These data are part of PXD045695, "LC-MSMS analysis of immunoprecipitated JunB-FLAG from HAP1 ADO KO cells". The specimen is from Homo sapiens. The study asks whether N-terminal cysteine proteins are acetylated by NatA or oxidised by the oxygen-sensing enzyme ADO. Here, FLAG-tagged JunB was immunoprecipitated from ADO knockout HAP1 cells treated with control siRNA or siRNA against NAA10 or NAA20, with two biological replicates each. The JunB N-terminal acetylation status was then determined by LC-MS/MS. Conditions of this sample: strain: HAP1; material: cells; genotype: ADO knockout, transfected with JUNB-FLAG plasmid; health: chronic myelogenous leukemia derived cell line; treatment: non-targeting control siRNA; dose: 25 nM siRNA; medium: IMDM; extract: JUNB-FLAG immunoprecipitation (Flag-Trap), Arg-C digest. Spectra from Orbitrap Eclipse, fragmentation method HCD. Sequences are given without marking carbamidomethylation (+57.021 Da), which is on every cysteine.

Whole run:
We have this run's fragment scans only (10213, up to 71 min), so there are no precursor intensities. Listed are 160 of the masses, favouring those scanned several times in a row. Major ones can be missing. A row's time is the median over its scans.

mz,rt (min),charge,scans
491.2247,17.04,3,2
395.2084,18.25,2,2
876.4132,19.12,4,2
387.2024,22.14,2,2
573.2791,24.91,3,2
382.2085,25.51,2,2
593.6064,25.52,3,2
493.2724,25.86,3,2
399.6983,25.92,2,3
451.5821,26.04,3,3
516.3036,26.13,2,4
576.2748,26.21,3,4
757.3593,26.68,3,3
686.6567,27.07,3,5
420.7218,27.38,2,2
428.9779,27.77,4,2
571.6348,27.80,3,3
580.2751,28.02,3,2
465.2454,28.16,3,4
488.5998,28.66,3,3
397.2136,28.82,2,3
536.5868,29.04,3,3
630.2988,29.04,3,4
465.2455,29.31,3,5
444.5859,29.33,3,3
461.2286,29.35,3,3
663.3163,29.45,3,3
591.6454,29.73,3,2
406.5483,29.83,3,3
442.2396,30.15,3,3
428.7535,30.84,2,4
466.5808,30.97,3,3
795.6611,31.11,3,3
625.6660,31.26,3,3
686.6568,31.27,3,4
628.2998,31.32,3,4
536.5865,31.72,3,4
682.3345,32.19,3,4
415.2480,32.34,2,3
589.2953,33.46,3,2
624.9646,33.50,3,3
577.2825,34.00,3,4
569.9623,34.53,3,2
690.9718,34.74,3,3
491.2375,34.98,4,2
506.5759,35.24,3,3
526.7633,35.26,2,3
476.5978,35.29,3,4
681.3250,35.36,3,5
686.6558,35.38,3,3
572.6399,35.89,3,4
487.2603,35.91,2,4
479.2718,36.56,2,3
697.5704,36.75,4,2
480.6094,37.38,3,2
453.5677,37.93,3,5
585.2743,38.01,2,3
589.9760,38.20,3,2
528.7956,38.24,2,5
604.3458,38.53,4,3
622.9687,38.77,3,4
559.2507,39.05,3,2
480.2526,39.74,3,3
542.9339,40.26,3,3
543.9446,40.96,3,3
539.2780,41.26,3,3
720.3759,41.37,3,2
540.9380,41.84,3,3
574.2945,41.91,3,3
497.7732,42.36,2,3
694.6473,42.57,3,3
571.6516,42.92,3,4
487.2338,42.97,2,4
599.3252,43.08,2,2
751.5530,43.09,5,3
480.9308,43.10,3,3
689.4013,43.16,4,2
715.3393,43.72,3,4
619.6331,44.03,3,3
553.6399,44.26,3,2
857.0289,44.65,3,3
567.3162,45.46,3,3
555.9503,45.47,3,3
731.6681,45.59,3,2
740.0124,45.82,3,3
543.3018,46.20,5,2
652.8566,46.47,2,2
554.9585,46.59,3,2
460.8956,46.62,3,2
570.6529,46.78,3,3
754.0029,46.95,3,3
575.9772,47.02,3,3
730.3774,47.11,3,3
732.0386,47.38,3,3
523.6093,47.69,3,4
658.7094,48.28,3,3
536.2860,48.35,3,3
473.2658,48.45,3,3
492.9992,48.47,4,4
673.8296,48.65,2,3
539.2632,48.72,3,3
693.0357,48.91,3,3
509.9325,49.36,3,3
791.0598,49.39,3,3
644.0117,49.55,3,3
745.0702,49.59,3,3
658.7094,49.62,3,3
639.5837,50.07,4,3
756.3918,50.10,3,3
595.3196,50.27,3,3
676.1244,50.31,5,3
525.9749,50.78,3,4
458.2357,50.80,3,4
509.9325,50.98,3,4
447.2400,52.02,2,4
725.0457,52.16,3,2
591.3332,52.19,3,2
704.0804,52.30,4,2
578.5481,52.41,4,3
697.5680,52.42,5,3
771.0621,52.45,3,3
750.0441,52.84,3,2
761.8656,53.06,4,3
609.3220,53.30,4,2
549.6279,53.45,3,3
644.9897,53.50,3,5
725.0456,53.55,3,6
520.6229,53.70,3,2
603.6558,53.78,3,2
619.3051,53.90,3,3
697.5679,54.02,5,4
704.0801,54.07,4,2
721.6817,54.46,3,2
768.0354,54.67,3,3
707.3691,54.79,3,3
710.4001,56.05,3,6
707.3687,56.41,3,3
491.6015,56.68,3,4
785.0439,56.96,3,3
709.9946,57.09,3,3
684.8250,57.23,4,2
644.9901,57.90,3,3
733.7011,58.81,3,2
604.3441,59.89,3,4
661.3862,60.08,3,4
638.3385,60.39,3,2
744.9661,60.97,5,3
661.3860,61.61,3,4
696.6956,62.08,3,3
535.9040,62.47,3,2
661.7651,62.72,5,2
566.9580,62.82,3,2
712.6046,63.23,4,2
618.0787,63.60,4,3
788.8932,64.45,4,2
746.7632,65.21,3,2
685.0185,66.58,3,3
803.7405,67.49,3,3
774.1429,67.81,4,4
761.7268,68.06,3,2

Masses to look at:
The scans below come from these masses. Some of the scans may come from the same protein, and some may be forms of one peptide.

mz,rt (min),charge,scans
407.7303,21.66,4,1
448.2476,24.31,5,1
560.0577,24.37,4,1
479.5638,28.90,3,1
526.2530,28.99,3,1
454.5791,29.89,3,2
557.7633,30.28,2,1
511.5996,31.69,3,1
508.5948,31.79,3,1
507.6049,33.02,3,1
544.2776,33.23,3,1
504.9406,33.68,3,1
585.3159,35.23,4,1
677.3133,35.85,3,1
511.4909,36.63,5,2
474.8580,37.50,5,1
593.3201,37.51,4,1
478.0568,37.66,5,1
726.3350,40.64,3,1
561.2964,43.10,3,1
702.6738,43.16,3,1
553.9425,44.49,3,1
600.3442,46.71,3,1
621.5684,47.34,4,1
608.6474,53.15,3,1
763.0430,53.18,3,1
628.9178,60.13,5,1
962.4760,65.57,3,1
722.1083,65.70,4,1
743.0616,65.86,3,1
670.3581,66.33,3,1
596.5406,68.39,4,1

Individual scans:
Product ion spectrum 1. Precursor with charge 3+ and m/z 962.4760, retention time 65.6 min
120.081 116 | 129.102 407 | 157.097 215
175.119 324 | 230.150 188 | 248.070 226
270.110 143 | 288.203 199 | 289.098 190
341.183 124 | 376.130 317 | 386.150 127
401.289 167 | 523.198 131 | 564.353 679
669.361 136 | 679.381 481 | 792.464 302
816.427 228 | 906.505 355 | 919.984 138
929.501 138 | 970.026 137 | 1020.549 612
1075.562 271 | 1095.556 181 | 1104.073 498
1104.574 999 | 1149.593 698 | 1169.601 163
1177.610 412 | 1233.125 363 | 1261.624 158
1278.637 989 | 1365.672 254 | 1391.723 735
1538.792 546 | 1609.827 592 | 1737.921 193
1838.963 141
Assignment: GVSCQFGPDVTKAFLEENNLDYIIR
Certainty: very strong
Runners-up: none close
Protein: Serine/threonine-protein phosphatase 5 (PPP5C, P53041)
Fragment annotation: [(120.081, "F immonium"), (129.102, "a(2)"), (157.097, "b(2)"), (175.119, "y(1)"), (230.150, "int(TK)"), (248.070, "int(SC)"), (270.110, "int(GPD)"), (288.203, "y(2)"), (289.098, "int(CQ)"), (376.130, "int(SCQ)"), (386.150, "b(4)-H2O"), (401.289, "y(3)"), (523.198, "int(SCQF)"), (564.353, "y(4)"), (679.381, "y(5)"), (792.464, "y(6)"), (906.505, "y(7)"), (919.984, "y(15)^2"), (1020.549, "y(8)"), (1075.562, "y(18)^2"), (1095.556, "y(19)-NH3^2"), (1104.073, "y(19)^2"), (1104.574, "y(19)^2 iso1"), (1149.593, "y(9)"), (1177.610, "y(20)^2"), (1233.125, "y(21)-NH3^2"), (1278.637, "y(10)"), (1391.723, "y(11)"), (1538.792, "y(12)"), (1609.827, "y(13)"), (1737.921, "y(14)"), (1838.963, "y(15)")]

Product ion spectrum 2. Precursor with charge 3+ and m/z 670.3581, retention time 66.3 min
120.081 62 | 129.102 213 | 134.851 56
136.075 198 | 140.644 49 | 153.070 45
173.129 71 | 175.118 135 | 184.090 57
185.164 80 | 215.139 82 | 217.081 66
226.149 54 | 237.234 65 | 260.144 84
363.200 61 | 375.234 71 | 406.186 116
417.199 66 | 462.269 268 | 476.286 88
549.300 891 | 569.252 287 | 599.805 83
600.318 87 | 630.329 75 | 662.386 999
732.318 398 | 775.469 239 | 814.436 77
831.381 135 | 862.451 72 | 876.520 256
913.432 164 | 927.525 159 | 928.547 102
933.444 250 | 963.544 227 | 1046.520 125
Assignment: MKQELSSELSTLLSSLSR
Certainty: very strong
Runners-up: none close
Protein: Nucleoporin NUP188 (NUP188, Q5SRE5)
Fragment annotation: [(175.118, "y(1)"), (215.139, "int(TL)"), (217.081, "int(SE)"), (260.144, "b(2)"), (375.234, "y(3)"), (417.199, "int(ELSS)"), (462.269, "y(4)"), (549.300, "y(5)"), (630.329, "b(5)"), (662.386, "y(6)"), (775.469, "y(7)"), (876.520, "y(8)"), (933.444, "b(8)"), (963.544, "y(9)"), (1046.520, "b(9)")]

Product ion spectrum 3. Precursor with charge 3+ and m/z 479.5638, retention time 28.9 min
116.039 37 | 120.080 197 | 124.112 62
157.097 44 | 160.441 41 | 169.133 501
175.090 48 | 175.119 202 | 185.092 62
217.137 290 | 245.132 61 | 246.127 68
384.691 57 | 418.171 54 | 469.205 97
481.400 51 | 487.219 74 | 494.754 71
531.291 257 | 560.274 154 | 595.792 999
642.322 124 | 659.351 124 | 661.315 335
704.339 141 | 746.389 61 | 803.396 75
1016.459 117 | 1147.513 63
Assignment: SPSGSAFGSQENLR
Certainty: very strong
Runners-up: none close
Protein: Dedicator of cytokinesis protein 7 (DOCK7, Q96N67)
Fragment annotation: [(120.080, "F immonium"), (157.097, "a(2)"), (175.119, "y(1)"), (185.092, "b(2)"), (469.205, "b(6)-H2O"), (487.219, "b(6)"), (531.291, "y(4)"), (642.322, "y(5)-NH3"), (659.351, "y(5)"), (746.389, "y(6)"), (803.396, "y(7)")]

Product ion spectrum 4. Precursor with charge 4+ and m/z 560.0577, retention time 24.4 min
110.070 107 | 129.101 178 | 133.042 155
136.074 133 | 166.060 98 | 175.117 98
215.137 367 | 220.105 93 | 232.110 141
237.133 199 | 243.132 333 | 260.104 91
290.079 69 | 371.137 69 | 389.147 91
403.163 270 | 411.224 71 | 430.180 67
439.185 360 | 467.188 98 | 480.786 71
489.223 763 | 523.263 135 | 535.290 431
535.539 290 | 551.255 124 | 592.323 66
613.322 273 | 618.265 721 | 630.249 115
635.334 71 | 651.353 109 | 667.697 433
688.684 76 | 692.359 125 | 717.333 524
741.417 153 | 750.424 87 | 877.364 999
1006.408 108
Assignment: VHFKNTRETAQAIKGMHIR
Certainty: strong
Runners-up: none close
Protein: Large ribosomal subunit protein uL22 (RPL17, P18621)
Fragment annotation: [(110.070, "H immonium"), (175.117, "y(1)"), (237.133, "b(2)"), (243.132, "b(6)^3"), (535.290, "y(18)^4"), (535.539, "y(18)^4 iso1"), (613.322, "y(5)"), (667.697, "y(17)^3"), (692.359, "b(12)^2"), (741.417, "y(6)")]

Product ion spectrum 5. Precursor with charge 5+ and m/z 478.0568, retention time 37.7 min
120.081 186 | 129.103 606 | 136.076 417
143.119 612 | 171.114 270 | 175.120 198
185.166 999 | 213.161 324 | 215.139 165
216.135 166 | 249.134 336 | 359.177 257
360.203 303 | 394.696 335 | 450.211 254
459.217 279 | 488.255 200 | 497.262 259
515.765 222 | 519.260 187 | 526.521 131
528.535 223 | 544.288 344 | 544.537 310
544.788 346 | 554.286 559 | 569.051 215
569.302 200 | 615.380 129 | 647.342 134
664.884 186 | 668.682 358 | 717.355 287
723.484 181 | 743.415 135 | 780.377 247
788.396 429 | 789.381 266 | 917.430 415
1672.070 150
Assignment: LVAVSKTKPADM[Oxidation]VIEAYGHGQR
Certainty: very strong
Runners-up: none close
Protein: Pyridoxal phosphate homeostasis protein (PLPBP, O94903)
Fragment annotation: [(136.076, "Y immonium"), (143.119, "int(VA-CO)"), (171.114, "int(VA)"), (175.120, "y(1)"), (185.166, "a(2)"), (213.161, "b(2)"), (216.135, "int(SK)"), (249.134, "y(4)^2"), (359.177, "y(6)^2"), (360.203, "y(3)"), (394.696, "y(7)^2"), (450.211, "y(8)-H2O^2"), (459.217, "y(8)^2"), (497.262, "y(4)"), (515.765, "y(9)^2"), (554.286, "y(5)"), (668.682, "y(18)^3"), (717.355, "y(6)"), (780.377, "y(14)^2"), (788.396, "y(7)"), (917.430, "y(8)")]

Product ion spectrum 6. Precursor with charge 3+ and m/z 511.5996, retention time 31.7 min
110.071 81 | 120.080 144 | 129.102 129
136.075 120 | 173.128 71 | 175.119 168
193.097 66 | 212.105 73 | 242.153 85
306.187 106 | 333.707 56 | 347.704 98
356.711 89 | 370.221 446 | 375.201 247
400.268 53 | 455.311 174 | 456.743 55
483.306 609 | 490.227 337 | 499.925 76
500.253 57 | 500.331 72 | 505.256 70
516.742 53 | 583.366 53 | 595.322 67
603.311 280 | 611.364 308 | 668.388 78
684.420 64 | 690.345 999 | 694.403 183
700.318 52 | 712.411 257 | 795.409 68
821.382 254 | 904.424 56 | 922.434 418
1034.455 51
Assignment: RAAAIQTMSLDAER
Certainty: very strong
Runners-up: none close
Protein: Semaphorin-7A (SEMA7A, O75326)
Fragment annotation: [(175.119, "y(1)"), (242.153, "b(5)^2"), (306.187, "b(6)^2"), (347.704, "b(7)-H2O^2"), (356.711, "b(7)^2"), (370.221, "b(4)"), (375.201, "y(3)"), (455.311, "a(5)"), (456.743, "b(9)-H2O^2"), (483.306, "b(5)"), (490.227, "y(4)"), (516.742, "y(9)-H2O^2"), (583.366, "a(6)"), (603.311, "y(5)"), (611.364, "b(6)"), (684.420, "a(7)"), (690.345, "y(6)"), (694.403, "b(7)-H2O"), (712.411, "b(7)"), (821.382, "y(7)"), (904.424, "y(8)-H2O"), (922.434, "y(8)")]

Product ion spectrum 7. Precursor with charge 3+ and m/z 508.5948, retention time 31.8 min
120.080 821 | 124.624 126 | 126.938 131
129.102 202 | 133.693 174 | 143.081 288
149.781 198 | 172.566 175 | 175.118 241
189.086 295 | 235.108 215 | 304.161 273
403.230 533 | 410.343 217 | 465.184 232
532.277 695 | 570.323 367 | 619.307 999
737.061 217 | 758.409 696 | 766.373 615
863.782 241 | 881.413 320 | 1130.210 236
Assignment: STVKQVDFSEVER
Certainty: very strong
Runners-up: none close
Protein: Plasminogen activator inhibitor 1 (SERPINE1, P05121)
Fragment annotation: [(120.080, "F immonium"), (175.118, "y(1)"), (189.086, "b(2)"), (235.108, "int(FS)"), (304.161, "y(2)"), (403.230, "y(3)"), (532.277, "y(4)"), (619.307, "y(5)"), (758.409, "b(7)"), (766.373, "y(6)"), (881.413, "y(7)")]

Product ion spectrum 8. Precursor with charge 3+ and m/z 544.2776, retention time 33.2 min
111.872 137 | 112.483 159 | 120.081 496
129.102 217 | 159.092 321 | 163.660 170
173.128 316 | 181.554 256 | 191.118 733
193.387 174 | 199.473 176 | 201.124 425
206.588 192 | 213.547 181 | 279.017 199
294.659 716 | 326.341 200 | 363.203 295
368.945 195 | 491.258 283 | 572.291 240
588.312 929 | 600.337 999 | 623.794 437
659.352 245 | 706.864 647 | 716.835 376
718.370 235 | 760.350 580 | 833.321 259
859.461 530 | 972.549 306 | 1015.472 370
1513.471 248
Assignment: AFSESHISLAPQSTR
Certainty: very strong
Runners-up: none close
Protein: Protein Shroom4 (SHROOM4, Q9ULL8)
Fragment annotation: [(120.081, "F immonium"), (173.128, "int(IS-CO)"), (191.118, "a(2)"), (201.124, "int(IS)"), (294.659, "y(5)^2"), (363.203, "y(3)"), (491.258, "y(4)"), (588.312, "y(5)"), (659.352, "y(6)"), (706.864, "y(13)^2"), (859.461, "y(8)"), (972.549, "y(9)")]

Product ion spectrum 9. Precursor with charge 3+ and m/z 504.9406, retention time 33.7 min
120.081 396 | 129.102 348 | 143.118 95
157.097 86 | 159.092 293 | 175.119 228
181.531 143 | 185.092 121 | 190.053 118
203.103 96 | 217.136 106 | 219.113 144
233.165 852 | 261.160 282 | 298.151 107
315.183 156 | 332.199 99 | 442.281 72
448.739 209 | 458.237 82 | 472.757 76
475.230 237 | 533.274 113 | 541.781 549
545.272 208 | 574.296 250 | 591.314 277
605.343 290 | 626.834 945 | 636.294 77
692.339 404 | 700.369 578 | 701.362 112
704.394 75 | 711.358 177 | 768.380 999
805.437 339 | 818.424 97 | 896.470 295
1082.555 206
Assignment: IFAVWKGHVGQDR
Certainty: very strong
Runners-up: none close
Protein: Semaphorin-7A (SEMA7A, O75326)
Fragment annotation: [(120.081, "F immonium"), (129.102, "int(VG-CO)"), (157.097, "int(VG)"), (159.092, "W immonium"), (175.119, "y(1)"), (219.113, "int(FA)"), (233.165, "a(2)"), (261.160, "b(2)"), (315.183, "int(WK)"), (332.199, "b(3)"), (448.739, "y(8)^2"), (475.230, "y(4)"), (533.274, "y(9)-NH3^2"), (541.781, "y(9)^2"), (574.296, "y(5)"), (591.314, "y(10)^2"), (626.834, "y(11)^2"), (700.369, "y(12)^2"), (711.358, "y(6)"), (768.380, "y(7)"), (896.470, "y(8)"), (1082.555, "y(9)")]

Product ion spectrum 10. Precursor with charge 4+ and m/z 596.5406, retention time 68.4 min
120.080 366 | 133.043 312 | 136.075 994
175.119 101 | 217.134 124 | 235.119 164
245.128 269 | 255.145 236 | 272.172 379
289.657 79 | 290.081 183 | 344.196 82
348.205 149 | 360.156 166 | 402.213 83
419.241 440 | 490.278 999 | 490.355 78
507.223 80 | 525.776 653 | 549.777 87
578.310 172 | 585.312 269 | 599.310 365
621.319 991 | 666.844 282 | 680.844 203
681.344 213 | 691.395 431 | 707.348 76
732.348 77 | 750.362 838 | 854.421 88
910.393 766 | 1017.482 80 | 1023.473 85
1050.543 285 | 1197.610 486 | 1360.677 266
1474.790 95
Assignment: RHANRRGDSFGDSFTPYFPR
Certainty: strong
Runners-up: none close
Protein: Histone H2B type F-M (H2BW2, P0C1H6)
Fragment annotation: [(120.080, "F immonium"), (136.075, "Y immonium"), (175.119, "y(1)"), (255.145, "y(2)-NH3"), (272.172, "y(2)"), (402.213, "y(3)-NH3"), (419.241, "y(3)"), (525.776, "b(9)^2"), (599.310, "b(10)^2"), (1050.543, "b(9)"), (1197.610, "b(10)")]
Looks chimeric with: PFVPHIPFDFYLCEMAFPR (4+, m/z 596.54): y(4) 490.278, b(5) 578.310, y(5) 621.319, b(6) 691.395, y(6) 750.362, b(11) 1360.677

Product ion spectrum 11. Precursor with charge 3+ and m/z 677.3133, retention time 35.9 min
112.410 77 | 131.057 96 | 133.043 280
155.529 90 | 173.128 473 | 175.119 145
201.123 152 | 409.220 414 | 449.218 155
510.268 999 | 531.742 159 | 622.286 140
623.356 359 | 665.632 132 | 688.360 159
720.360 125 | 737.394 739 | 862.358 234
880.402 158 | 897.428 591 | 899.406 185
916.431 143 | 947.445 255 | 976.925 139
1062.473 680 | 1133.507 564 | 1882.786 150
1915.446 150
Assignment: SLERTTSGDDACNLTSFR
Certainty: very strong
Runners-up: none close
Protein: Dedicator of cytokinesis protein 7 (DOCK7, Q96N67)
Fragment annotation: [(133.043, "C(cam) immonium"), (173.128, "a(2)"), (175.119, "y(1)"), (201.123, "b(2)"), (409.220, "y(3)"), (449.218, "y(7)^2"), (510.268, "y(4)"), (531.742, "b(10)^2"), (623.356, "y(5)"), (688.360, "b(6)"), (720.360, "y(6)-NH3"), (737.394, "y(6)"), (880.402, "y(7)-NH3"), (897.428, "y(7)"), (947.445, "b(9)"), (1062.473, "b(10)"), (1133.507, "b(11)")]

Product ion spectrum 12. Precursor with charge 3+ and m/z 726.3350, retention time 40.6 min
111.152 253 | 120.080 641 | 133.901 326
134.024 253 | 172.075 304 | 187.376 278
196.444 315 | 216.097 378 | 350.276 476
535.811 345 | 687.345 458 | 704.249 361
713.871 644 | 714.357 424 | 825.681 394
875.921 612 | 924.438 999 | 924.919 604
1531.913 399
Assignment: SQNPPQSKGCCFVTFYTR
Certainty: weak
Runners-up: none close
Protein: CUGBP Elav-like family member 1 (CELF1, Q92879) (or a close relative), if the peptide is right
Fragment annotation: [(120.080, "F immonium"), (216.097, "b(2)"), (687.345, "y(5)"), (875.921, "y(14)^2"), (924.438, "b(9)")]

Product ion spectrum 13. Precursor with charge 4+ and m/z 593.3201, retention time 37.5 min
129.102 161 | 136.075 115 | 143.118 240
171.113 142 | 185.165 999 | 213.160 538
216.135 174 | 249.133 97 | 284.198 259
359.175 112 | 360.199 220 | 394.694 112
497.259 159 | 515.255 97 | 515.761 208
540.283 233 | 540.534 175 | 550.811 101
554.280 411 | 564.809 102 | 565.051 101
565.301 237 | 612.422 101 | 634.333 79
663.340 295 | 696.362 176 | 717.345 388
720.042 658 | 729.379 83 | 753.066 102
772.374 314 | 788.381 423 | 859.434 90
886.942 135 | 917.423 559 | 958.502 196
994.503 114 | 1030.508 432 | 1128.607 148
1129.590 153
Relative to scan 5, this peptide measures about 16.00 Da lighter. Recurring here: scan 5's y(4)^2, y(5), y(6), y(6)^2, y(7), y(7)^2, y(8) and y(9)^2. Shifted by that mass, divided by the ion's charge: that scan's y(14)^2 to 772.374, y(18)^3 to 663.340.
Assignment: LVAVSKTKPADMVIEAYGHGQR
Certainty: very strong
Runners-up: none close
Protein: Pyridoxal phosphate homeostasis protein (PLPBP, O94903)
Fragment annotation: [(136.075, "Y immonium"), (143.118, "int(VA-CO)"), (171.113, "int(VA)"), (185.165, "a(2)"), (213.160, "b(2)"), (216.135, "int(SK)"), (249.133, "y(4)^2"), (284.198, "b(3)"), (359.175, "y(6)^2"), (360.199, "y(3)"), (394.694, "y(7)^2"), (497.259, "y(4)"), (515.255, "y(14)^3"), (515.761, "y(9)^2"), (540.283, "y(20)^4"), (540.534, "y(20)^4 iso1"), (554.280, "y(5)"), (565.051, "y(21)^4"), (565.301, "y(21)^4 iso1"), (634.333, "y(17)^3"), (663.340, "y(18)^3"), (696.362, "y(19)^3"), (717.345, "y(6)"), (720.042, "y(20)^3"), (753.066, "y(21)^3"), (772.374, "y(14)^2"), (788.381, "y(7)"), (886.942, "y(16)^2"), (917.423, "y(8)"), (994.503, "y(18)^2"), (1030.508, "y(9)")]

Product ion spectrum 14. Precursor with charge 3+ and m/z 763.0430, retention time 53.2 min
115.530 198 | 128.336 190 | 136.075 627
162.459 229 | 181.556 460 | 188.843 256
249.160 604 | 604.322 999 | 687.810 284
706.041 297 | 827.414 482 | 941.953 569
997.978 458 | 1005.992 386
Assignment: YLQDNPASGEKFAYVPFGAGR
Certainty: weak
Runners-up: none close
Protein: Lanosterol 14-alpha demethylase (CYP51A1, Q16850), if the peptide is right
Fragment annotation: [(136.075, "Y immonium"), (249.160, "a(2)"), (604.322, "y(6)"), (827.414, "y(16)^2"), (941.953, "y(18)^2"), (1005.992, "y(19)^2")]

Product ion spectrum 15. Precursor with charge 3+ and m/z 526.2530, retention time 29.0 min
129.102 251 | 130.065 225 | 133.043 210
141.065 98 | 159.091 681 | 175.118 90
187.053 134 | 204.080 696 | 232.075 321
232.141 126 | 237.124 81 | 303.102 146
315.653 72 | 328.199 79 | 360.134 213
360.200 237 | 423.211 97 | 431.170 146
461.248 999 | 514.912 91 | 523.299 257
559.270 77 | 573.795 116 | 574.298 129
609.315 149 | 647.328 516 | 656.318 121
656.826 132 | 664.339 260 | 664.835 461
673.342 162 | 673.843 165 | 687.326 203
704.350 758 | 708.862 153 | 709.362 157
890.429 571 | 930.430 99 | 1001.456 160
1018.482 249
Assignment: CAQAKQWGWTQGR
Certainty: very strong
Runners-up: none close
Protein: Large ribosomal subunit protein uL22 (RPL17, P18621)
Fragment annotation: [(133.043, "a(1)"), (159.091, "W immonium"), (175.118, "y(1)"), (204.080, "a(2)"), (232.075, "b(2)"), (232.141, "y(2)"), (315.653, "y(5)-NH3^2"), (328.199, "int(QAK)"), (360.134, "b(3)"), (360.200, "y(3)"), (431.170, "b(4)"), (461.248, "y(4)"), (559.270, "b(5)"), (573.795, "y(9)^2"), (574.298, "y(9)^2 iso1"), (609.315, "y(10)^2"), (647.328, "y(5)"), (664.339, "y(11)-H2O^2"), (664.835, "y(11)-NH3^2"), (673.342, "y(11)^2"), (673.843, "y(11)^2 iso1"), (687.326, "b(6)"), (704.350, "y(6)"), (708.862, "y(12)^2"), (709.362, "y(12)^2 iso1"), (890.429, "y(7)"), (930.430, "b(8)"), (1001.456, "y(8)-NH3"), (1018.482, "y(8)")]

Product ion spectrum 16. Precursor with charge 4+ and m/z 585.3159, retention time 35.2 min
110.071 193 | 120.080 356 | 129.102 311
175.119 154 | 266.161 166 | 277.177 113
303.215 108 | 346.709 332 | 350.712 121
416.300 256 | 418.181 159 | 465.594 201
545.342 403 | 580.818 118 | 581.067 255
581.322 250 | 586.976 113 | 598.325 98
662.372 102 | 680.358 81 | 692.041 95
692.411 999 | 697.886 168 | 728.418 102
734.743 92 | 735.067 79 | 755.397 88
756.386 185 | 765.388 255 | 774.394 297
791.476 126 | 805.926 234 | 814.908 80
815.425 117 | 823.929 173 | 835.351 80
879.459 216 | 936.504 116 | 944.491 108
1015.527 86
Assignment: HKTTIFTDAKESSTVFELKR
Certainty: very strong
Runners-up: none close
Protein: Elongin-B (ELOB, Q15370)
Fragment annotation: [(110.071, "H immonium"), (120.080, "F immonium"), (175.119, "y(1)"), (266.161, "b(2)"), (303.215, "y(2)"), (346.709, "y(5)^2"), (416.300, "y(3)"), (465.594, "y(12)^3"), (545.342, "y(4)"), (580.818, "p-H2O^4"), (581.067, "p-NH3^4"), (581.322, "p-NH3^4 iso1"), (598.325, "y(10)^2"), (662.372, "y(11)^2"), (680.358, "b(12)^2"), (692.411, "y(5)"), (697.886, "y(12)^2"), (728.418, "b(6)"), (755.397, "y(13)^2"), (765.388, "b(14)-H2O^2"), (774.394, "b(14)^2"), (791.476, "y(6)"), (805.926, "y(14)^2"), (814.908, "b(15)-H2O^2"), (815.425, "b(15)-NH3^2"), (823.929, "b(15)^2"), (879.459, "y(15)^2"), (944.491, "b(8)"), (1015.527, "b(9)")]

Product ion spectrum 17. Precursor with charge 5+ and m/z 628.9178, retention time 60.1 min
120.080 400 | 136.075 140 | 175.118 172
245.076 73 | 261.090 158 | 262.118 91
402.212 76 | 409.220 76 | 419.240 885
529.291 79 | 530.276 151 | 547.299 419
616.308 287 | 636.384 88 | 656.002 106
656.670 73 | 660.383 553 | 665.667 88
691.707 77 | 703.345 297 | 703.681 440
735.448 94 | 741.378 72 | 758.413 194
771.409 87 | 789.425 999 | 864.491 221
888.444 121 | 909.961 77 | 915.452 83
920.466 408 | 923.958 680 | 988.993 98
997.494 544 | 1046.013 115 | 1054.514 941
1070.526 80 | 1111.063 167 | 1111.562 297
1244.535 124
Assignment: GTIHKVVEPGEQEHSFAFNIMEIQPFR
Certainty: very strong
Runners-up: none close
Protein: Semaphorin-7A (SEMA7A, O75326)
Fragment annotation: [(120.080, "F immonium"), (175.118, "y(1)"), (261.090, "int(ME)"), (262.118, "int(FN)"), (402.212, "y(3)-NH3"), (409.220, "b(4)"), (419.240, "y(3)"), (529.291, "y(4)-H2O"), (530.276, "y(4)-NH3"), (547.299, "y(4)"), (616.308, "b(17)^3"), (636.384, "b(6)"), (660.383, "y(5)"), (703.345, "b(19)^3"), (703.681, "b(19)^3 iso1"), (735.448, "b(7)"), (771.409, "y(6)-H2O"), (789.425, "y(6)"), (864.491, "b(8)"), (888.444, "b(16)^2"), (915.452, "b(17)-NH3^2"), (920.466, "y(7)"), (923.958, "b(17)^2"), (997.494, "b(18)^2"), (1054.514, "b(19)^2"), (1111.063, "b(20)^2"), (1111.562, "b(20)^2 iso1")]

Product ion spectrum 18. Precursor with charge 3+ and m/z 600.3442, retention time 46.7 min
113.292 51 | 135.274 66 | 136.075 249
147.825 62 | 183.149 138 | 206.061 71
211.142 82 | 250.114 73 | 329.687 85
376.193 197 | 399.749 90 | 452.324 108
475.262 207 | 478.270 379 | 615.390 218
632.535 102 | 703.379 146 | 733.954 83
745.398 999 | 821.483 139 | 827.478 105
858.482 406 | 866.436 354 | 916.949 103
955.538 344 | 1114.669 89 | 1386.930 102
Assignment: QTPKLLYPLGGQTNLR
Certainty: weak
Runners-up: none close
Protein: Nucleoporin NUP188 (NUP188, Q5SRE5), if the peptide is right
Fragment annotation: [(136.075, "Y immonium"), (183.149, "int(PL-CO)"), (211.142, "int(PL)"), (452.324, "int(PKLL)"), (478.270, "y(9)^2"), (615.390, "int(PKLLY)"), (745.398, "y(7)"), (827.478, "b(7)-NH3"), (858.482, "y(8)"), (955.538, "y(9)")]

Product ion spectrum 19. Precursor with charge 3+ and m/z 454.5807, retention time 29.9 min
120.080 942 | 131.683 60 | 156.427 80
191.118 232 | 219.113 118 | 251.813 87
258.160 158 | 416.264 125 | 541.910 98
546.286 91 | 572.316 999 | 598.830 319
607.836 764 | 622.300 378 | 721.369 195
Assignment: FATNLRNEIQR
Certainty: strong
Runners-up: none close
Protein: Protein Shroom4 (SHROOM4, Q9ULL8)
Fragment annotation: [(120.080, "F immonium"), (191.118, "a(2)"), (219.113, "b(2)"), (416.264, "y(3)"), (572.316, "y(9)^2"), (598.830, "y(10)-H2O^2"), (607.836, "y(10)^2")]

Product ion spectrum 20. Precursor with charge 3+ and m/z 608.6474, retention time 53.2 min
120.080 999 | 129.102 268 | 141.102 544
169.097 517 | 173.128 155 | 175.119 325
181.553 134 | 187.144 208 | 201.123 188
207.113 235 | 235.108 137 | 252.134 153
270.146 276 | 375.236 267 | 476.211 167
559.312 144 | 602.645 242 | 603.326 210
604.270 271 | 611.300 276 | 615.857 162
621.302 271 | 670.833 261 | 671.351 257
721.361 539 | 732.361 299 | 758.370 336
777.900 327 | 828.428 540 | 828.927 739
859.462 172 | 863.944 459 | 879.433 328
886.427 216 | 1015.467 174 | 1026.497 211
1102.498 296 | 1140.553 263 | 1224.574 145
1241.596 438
Assignment: PATLTVTNFFKQEGDR
Certainty: very strong
Runners-up: none close
Protein: Dedicator of cytokinesis protein 7 (DOCK7, Q96N67)
Fragment annotation: [(120.080, "F immonium"), (141.102, "a(2)"), (169.097, "b(2)"), (173.128, "int(TV-CO)"), (175.119, "y(1)"), (201.123, "int(TV)"), (252.134, "b(3)-H2O"), (270.146, "b(3)"), (476.211, "y(4)"), (602.645, "p-H2O^3"), (604.270, "y(5)"), (621.302, "y(10)^2"), (670.833, "y(11)^2"), (721.361, "y(12)^2"), (732.361, "y(6)"), (777.900, "y(13)^2"), (828.428, "y(14)^2"), (828.927, "y(14)^2 iso1"), (863.944, "y(15)^2"), (879.433, "y(7)"), (1026.497, "y(8)"), (1140.553, "y(9)"), (1224.574, "y(10)-NH3"), (1241.596, "y(10)")]

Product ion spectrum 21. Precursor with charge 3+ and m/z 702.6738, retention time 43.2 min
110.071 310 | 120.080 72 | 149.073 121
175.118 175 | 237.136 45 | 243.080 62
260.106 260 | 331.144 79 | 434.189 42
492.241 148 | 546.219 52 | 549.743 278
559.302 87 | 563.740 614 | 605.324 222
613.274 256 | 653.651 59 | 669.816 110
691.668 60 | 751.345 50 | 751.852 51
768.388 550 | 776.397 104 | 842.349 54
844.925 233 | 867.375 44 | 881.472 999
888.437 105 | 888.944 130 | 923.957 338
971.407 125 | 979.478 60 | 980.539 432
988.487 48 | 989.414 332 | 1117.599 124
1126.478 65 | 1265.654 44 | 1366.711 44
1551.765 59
Assignment: MQASHGETFHVLYLTTDR
Certainty: very strong
Runners-up: none close
Protein: Semaphorin-7A (SEMA7A, O75326)
Fragment annotation: [(110.071, "H immonium"), (120.080, "F immonium"), (175.118, "y(1)"), (237.136, "int(HV)"), (243.080, "b(2)-NH3"), (260.106, "b(2)"), (331.144, "b(3)"), (492.241, "y(4)"), (559.302, "y(9)^2"), (563.740, "b(10)^2"), (605.324, "y(5)"), (613.274, "b(11)^2"), (669.816, "b(12)^2"), (751.345, "b(13)^2"), (751.852, "b(13)^2 iso1"), (768.388, "y(6)"), (776.397, "y(13)^2"), (842.349, "b(8)"), (844.925, "y(14)^2"), (881.472, "y(7)"), (888.437, "y(15)^2"), (888.944, "y(15)^2 iso1"), (923.957, "y(16)^2"), (971.407, "b(9)-H2O"), (979.478, "y(17)-NH3^2"), (980.539, "y(8)"), (989.414, "b(9)"), (1117.599, "y(9)"), (1126.478, "b(10)"), (1551.765, "y(13)")]

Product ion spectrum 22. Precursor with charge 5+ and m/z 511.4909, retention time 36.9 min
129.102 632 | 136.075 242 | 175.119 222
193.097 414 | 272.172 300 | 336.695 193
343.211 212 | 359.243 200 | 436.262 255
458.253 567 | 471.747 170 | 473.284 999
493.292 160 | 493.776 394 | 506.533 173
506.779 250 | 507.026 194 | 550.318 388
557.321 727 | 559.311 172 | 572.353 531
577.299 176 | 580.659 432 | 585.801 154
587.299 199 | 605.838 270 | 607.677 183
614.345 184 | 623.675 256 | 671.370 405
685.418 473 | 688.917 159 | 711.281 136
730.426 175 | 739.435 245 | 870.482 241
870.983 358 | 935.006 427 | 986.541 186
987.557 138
Assignment: unassigned

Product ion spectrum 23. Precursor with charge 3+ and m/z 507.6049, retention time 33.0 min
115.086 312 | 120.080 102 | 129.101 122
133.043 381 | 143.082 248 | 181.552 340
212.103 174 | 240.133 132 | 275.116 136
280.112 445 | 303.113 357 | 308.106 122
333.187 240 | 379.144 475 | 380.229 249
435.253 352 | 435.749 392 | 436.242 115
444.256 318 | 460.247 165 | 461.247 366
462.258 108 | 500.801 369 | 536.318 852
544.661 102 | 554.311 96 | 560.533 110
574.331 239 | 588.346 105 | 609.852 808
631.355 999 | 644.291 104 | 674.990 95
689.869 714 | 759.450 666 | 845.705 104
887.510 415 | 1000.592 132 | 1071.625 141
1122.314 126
Assignment: AACFAIQKGLQASR
Certainty: very strong
Runners-up: none close
Protein: Serine palmitoyltransferase 1 (SPTLC1, O15269)
Fragment annotation: [(115.086, "a(2)"), (120.080, "F immonium"), (133.043, "C(cam) immonium"), (143.082, "b(2)"), (275.116, "a(3)"), (280.112, "int(CF-CO)"), (303.113, "b(3)"), (308.106, "int(CF)"), (333.187, "y(3)"), (379.144, "int(ACF)"), (380.229, "y(7)^2"), (435.253, "y(8)-H2O^2"), (435.749, "y(8)-NH3^2"), (444.256, "y(8)^2"), (460.247, "y(12)^3"), (461.247, "y(4)"), (500.801, "y(9)^2"), (536.318, "y(10)^2"), (574.331, "y(5)"), (609.852, "y(11)^2"), (631.355, "y(6)"), (689.869, "y(12)^2"), (759.450, "y(7)"), (887.510, "y(8)"), (1000.592, "y(9)"), (1071.625, "y(10)")]

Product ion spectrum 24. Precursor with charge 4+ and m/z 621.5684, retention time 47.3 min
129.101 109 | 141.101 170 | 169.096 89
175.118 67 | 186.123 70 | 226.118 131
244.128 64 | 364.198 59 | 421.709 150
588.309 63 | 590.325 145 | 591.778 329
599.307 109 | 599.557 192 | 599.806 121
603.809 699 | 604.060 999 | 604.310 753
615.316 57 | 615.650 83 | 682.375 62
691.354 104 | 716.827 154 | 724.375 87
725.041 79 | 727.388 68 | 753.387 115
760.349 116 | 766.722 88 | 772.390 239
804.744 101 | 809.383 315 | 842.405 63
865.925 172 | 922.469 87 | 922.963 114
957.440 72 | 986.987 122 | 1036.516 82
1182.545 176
Assignment: APGSVVELLGKSYPQDDHSNLTR
Certainty: very strong
Runners-up: none close
Protein: Phenylalanine--tRNA ligase, mitochondrial (FARS2, O95363)
Fragment annotation: [(141.101, "a(2)"), (169.096, "b(2)"), (175.118, "y(1)"), (186.123, "y(3)-H2O^2"), (226.118, "b(3)"), (244.128, "int(GSV)"), (364.198, "y(6)^2"), (421.709, "y(7)^2"), (590.325, "y(5)"), (591.778, "y(10)^2"), (603.809, "y(22)^4"), (604.060, "y(22)^4 iso1"), (604.310, "y(22)^4 iso2"), (615.316, "y(16)^3"), (615.650, "y(16)^3 iso1"), (691.354, "y(18)^3"), (716.827, "y(12)^2"), (724.375, "y(19)^3"), (727.388, "y(6)"), (753.387, "y(20)^3"), (772.390, "y(21)^3"), (804.744, "y(22)^3"), (809.383, "y(14)^2"), (842.405, "y(7)"), (865.925, "y(15)^2"), (922.469, "y(16)^2"), (922.963, "y(16)^2 iso1"), (957.440, "y(8)"), (986.987, "y(17)^2"), (1036.516, "y(18)^2"), (1182.545, "y(10)")]

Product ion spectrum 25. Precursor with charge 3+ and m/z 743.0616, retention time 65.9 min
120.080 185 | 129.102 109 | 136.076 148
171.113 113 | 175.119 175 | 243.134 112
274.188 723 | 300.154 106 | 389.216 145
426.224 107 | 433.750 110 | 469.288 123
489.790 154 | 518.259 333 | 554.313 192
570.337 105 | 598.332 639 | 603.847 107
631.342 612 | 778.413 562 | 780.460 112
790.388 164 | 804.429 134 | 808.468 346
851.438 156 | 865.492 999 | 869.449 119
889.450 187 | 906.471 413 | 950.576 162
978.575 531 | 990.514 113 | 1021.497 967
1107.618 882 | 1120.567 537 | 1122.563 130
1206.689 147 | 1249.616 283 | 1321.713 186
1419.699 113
Assignment: RLAQEPLGLEVDQFLEDVR
Certainty: very strong
Runners-up: none close
Protein: Ribosome biogenesis protein NOP53 (NOP53, Q9NZM5)
Fragment annotation: [(120.080, "F immonium"), (171.113, "int(LG)"), (175.119, "y(1)"), (243.134, "int(LE)"), (274.188, "y(2)"), (300.154, "int(GLE)"), (389.216, "y(3)"), (469.288, "b(4)"), (489.790, "b(9)^2"), (518.259, "y(4)"), (554.313, "b(10)^2"), (570.337, "a(5)"), (598.332, "b(5)"), (603.847, "b(11)^2"), (631.342, "y(5)"), (778.413, "y(6)"), (808.468, "b(7)"), (865.492, "b(8)"), (889.450, "y(7)-NH3"), (906.471, "y(7)"), (950.576, "a(9)"), (978.575, "b(9)"), (1021.497, "y(8)"), (1107.618, "b(10)"), (1120.567, "y(9)"), (1206.689, "b(11)"), (1249.616, "y(10)"), (1321.713, "b(12)")]

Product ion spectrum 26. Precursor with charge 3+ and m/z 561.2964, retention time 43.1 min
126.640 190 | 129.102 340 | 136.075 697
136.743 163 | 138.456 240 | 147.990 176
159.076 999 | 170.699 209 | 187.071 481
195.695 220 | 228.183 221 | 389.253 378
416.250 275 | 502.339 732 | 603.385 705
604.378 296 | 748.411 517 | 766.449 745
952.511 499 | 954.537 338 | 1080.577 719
Assignment: DASSKIQGEYTLTLR
Certainty: very strong
Runners-up: none close
Protein: Phosphatidylinositol 3-kinase regulatory subunit beta (PIK3R2, O00459)
Fragment annotation: [(136.075, "Y immonium"), (159.076, "a(2)"), (187.071, "b(2)"), (389.253, "y(3)"), (416.250, "int(SSKI)"), (502.339, "y(4)"), (603.385, "y(5)"), (748.411, "y(13)^2"), (766.449, "y(6)"), (952.511, "y(8)"), (1080.577, "y(9)")]

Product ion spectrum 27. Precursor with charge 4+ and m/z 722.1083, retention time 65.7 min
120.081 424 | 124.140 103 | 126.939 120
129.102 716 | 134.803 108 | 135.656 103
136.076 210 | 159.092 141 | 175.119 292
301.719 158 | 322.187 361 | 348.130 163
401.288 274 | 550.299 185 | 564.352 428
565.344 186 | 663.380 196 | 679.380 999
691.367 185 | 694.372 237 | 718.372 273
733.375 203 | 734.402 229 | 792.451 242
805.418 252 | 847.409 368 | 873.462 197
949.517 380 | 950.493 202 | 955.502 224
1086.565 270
The same neutral mass as scan 1, in a different charge state and at about the same time. Shared peaks include that scan's y(1), y(3), y(4) and y(5).
Assignment: GVSCQFGPDVTKAFLEENNLDYIIR
Certainty: strong
Runners-up: none close
Protein: Serine/threonine-protein phosphatase 5 (PPP5C, P53041)
Fragment annotation: [(120.081, "F immonium"), (129.102, "a(2)"), (136.076, "Y immonium"), (175.119, "y(1)"), (401.288, "y(3)"), (564.352, "y(4)"), (679.380, "y(5)"), (805.418, "y(13)^2")]

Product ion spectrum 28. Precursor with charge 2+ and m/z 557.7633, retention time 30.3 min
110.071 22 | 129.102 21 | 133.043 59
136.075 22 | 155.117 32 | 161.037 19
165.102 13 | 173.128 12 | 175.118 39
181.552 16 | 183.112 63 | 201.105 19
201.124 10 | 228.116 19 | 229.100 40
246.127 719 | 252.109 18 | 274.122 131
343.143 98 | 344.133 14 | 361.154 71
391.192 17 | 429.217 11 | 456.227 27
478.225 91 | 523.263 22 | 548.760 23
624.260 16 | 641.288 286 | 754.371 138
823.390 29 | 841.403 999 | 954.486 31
Assignment: CISIYSSER
Certainty: very strong
Runners-up: none close
Protein: Semaphorin-7A (SEMA7A, O75326)
Fragment annotation: [(133.043, "a(1)"), (136.075, "Y immonium"), (173.128, "int(IS-CO)"), (175.118, "y(1)"), (183.112, "int(IS-H2O)"), (201.124, "int(IS)"), (246.127, "a(2)"), (274.122, "b(2)"), (343.143, "b(3)-H2O"), (361.154, "b(3)"), (391.192, "y(3)"), (456.227, "b(4)-H2O"), (478.225, "y(4)"), (548.760, "p-H2O^2"), (624.260, "y(5)-NH3"), (641.288, "y(5)"), (754.371, "y(6)"), (823.390, "y(7)-H2O"), (841.403, "y(7)"), (954.486, "y(8)")]

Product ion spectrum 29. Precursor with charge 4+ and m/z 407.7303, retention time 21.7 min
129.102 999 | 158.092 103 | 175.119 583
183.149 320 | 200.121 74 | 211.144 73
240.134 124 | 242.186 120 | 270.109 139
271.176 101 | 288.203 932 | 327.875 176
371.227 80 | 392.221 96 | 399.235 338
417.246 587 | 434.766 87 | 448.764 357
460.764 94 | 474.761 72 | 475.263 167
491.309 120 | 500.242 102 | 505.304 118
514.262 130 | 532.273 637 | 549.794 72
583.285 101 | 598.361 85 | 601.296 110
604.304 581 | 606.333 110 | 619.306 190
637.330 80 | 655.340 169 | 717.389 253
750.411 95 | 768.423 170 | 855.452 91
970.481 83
Assignment: LKEKKPGDLSDELR
Certainty: very strong
Runners-up: none close
Protein: Splicing factor 3B subunit 2 (SF3B2, Q13435)
Fragment annotation: [(158.092, "y(1)-NH3"), (175.119, "y(1)"), (200.121, "y(3)-H2O^2"), (242.186, "b(2)"), (270.109, "int(PGD)"), (271.176, "y(2)-NH3"), (288.203, "y(2)"), (371.227, "b(3)"), (399.235, "y(3)-H2O"), (417.246, "y(3)"), (448.764, "b(8)^2"), (505.304, "b(9)^2"), (514.262, "y(4)-H2O"), (532.273, "y(4)"), (601.296, "y(5)-H2O"), (606.333, "b(11)^2"), (619.306, "y(5)")]

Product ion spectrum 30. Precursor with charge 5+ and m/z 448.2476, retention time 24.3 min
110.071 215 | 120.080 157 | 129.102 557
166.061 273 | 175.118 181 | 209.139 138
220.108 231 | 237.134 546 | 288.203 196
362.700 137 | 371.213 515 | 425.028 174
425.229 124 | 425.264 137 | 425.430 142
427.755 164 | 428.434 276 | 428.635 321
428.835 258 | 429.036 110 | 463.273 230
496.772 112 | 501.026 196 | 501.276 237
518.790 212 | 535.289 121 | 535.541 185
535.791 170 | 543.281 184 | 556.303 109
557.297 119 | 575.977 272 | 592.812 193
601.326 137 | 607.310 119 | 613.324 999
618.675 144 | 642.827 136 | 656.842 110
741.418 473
The same neutral mass as scan 4, in a different charge state and at about the same time. Recurring here: scan 4's b(2), y(1), y(5) and y(6).
Assignment: VHFKNTRETAQAIKGMHIR
Certainty: very strong
Runners-up: none close
Protein: Large ribosomal subunit protein uL22 (RPL17, P18621)
Fragment annotation: [(110.071, "H immonium"), (120.080, "F immonium"), (175.118, "y(1)"), (209.139, "a(2)"), (237.134, "b(2)"), (288.203, "y(2)"), (362.700, "y(6)-NH3^2"), (371.213, "y(6)^2"), (425.264, "y(3)"), (427.755, "y(7)^2"), (428.434, "y(18)^5"), (428.635, "y(18)^5 iso1"), (428.835, "y(18)^5 iso2"), (429.036, "y(18)^5 iso3"), (463.273, "y(8)^2"), (518.790, "y(9)-NH3^2"), (556.303, "y(4)"), (557.297, "b(9)^2"), (575.977, "y(15)^3"), (592.812, "b(10)^2"), (613.324, "y(5)"), (618.675, "y(16)^3"), (656.842, "b(11)^2"), (741.418, "y(6)")]

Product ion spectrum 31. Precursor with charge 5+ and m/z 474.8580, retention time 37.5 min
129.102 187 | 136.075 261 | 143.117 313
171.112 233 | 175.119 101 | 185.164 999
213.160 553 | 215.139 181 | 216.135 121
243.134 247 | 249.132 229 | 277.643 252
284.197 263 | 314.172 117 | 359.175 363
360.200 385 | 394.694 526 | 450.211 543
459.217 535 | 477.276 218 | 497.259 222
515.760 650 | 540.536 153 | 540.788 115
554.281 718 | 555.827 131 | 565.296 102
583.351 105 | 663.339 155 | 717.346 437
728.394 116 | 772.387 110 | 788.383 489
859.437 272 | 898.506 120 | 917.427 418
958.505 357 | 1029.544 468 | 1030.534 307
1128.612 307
The same neutral mass as scan 13, in a different charge state and at about the same time. The peaks in common include scan 13's y(5), y(6), y(6)^2, y(7), y(7)^2, y(8), y(9)^2 and y(18)^3.
Assignment: LVAVSKTKPADMVIEAYGHGQR
Certainty: very strong
Runners-up: none close
Protein: Pyridoxal phosphate homeostasis protein (PLPBP, O94903)
Fragment annotation: [(136.075, "Y immonium"), (143.117, "int(VA-CO)"), (171.112, "int(VA)"), (175.119, "y(1)"), (185.164, "a(2)"), (213.160, "b(2)"), (215.139, "int(IE-CO)"), (216.135, "int(SK)"), (243.134, "int(IE)"), (249.132, "y(4)^2"), (277.643, "y(5)^2"), (284.197, "b(3)"), (314.172, "int(IEA)"), (359.175, "y(6)^2"), (360.200, "y(3)"), (394.694, "y(7)^2"), (450.211, "y(8)-H2O^2"), (459.217, "y(8)^2"), (497.259, "y(4)"), (515.760, "y(9)^2"), (554.281, "y(5)"), (555.827, "b(11)^2"), (565.296, "y(10)^2"), (663.339, "y(18)^3"), (717.346, "y(6)"), (788.383, "y(7)"), (917.427, "y(8)")]

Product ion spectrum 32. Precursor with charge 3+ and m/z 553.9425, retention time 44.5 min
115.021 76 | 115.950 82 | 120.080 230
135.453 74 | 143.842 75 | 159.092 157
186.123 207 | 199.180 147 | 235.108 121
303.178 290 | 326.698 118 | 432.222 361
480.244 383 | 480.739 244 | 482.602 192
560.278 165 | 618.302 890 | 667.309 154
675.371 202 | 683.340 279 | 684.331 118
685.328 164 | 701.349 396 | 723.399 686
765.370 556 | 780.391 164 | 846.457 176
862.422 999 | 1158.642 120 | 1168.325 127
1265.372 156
Assignment: ENSKELPPFWEQR
Certainty: very strong
Runners-up: none close
Protein: Helicase-like transcription factor (HLTF, Q14527)
Fragment annotation: [(120.080, "F immonium"), (159.092, "W immonium"), (303.178, "y(2)"), (432.222, "y(3)"), (480.244, "y(7)^2"), (618.302, "y(4)"), (683.340, "b(6)-H2O"), (701.349, "b(6)"), (765.370, "y(5)"), (780.391, "b(7)-H2O"), (862.422, "y(6)")]

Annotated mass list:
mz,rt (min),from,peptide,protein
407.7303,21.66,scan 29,LKEKKPGDLSDELR,SF3B2
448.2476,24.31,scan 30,VHFKNTRETAQAIKGMHIR,RPL17
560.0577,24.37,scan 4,VHFKNTRETAQAIKGMHIR,RPL17
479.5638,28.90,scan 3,SPSGSAFGSQENLR,DOCK7
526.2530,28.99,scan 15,CAQAKQWGWTQGR,RPL17
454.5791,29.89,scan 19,FATNLRNEIQR,SHROOM4
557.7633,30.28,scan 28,CISIYSSER,SEMA7A
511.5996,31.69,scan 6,RAAAIQTMSLDAER,SEMA7A
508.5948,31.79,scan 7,STVKQVDFSEVER,SERPINE1
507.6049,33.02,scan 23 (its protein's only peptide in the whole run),AACFAIQKGLQASR,SPTLC1 (rests on one peptide)
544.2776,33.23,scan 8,AFSESHISLAPQSTR,SHROOM4
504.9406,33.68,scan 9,IFAVWKGHVGQDR,SEMA7A
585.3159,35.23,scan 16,HKTTIFTDAKESSTVFELKR,ELOB
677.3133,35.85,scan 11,SLERTTSGDDACNLTSFR,DOCK7
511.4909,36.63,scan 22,no label,-
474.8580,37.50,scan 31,LVAVSKTKPADMVIEAYGHGQR,PLPBP
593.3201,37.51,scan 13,LVAVSKTKPADMVIEAYGHGQR,PLPBP
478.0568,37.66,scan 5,LVAVSKTKPADM[Oxidation]VIEAYGHGQR,PLPBP
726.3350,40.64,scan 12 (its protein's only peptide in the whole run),SQNPPQSKGCCFVTFYTR (uncertain),"CELF1 (or a close relative), if the peptide is right (rests on one peptide)"
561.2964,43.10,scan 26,DASSKIQGEYTLTLR,PIK3R2
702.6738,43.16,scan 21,MQASHGETFHVLYLTTDR,SEMA7A
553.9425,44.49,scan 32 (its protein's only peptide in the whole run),ENSKELPPFWEQR,HLTF (rests on one peptide)
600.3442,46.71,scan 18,QTPKLLYPLGGQTNLR (uncertain),"NUP188, if the peptide is right"
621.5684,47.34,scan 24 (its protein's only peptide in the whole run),APGSVVELLGKSYPQDDHSNLTR,FARS2 (rests on one peptide)
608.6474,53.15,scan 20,PATLTVTNFFKQEGDR,DOCK7
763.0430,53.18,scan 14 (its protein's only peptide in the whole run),YLQDNPASGEKFAYVPFGAGR (uncertain),"CYP51A1, if the peptide is right (rests on one peptide)"
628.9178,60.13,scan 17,GTIHKVVEPGEQEHSFAFNIMEIQPFR,SEMA7A
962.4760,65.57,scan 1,GVSCQFGPDVTKAFLEENNLDYIIR,PPP5C
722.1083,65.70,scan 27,GVSCQFGPDVTKAFLEENNLDYIIR,PPP5C
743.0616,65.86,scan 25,RLAQEPLGLEVDQFLEDVR,NOP53
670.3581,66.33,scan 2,MKQELSSELSTLLSSLSR,NUP188
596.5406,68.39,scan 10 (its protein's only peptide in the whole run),RHANRRGDSFGDSFTPYFPR,H2BW2 (rests on one peptide)

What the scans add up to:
- Scans 3, 11 and 20: 3 peptides of Dedicator of cytokinesis protein 7 (DOCK7, Q96N67). These scans cover residues 446-479 and 1430-1443 of its 2140 residues.
- Scans 4, 15 and 30: 2 peptides of Large ribosomal subunit protein uL22 (RPL17, P18621). These scans cover residues 24-42 and 70-82 of its 184 residues.
- Scans 6, 9, 17, 21 and 28: 5 peptides of Semaphorin-7A (SEMA7A, O75326). These scans cover residues 54-66, 416-474 and 518-526 of its 666 residues.
- Scans 8 and 19: 2 peptides of Protein Shroom4 (SHROOM4, Q9ULL8). These scans cover residues 588-598 and 1057-1071 of its 1493 residues.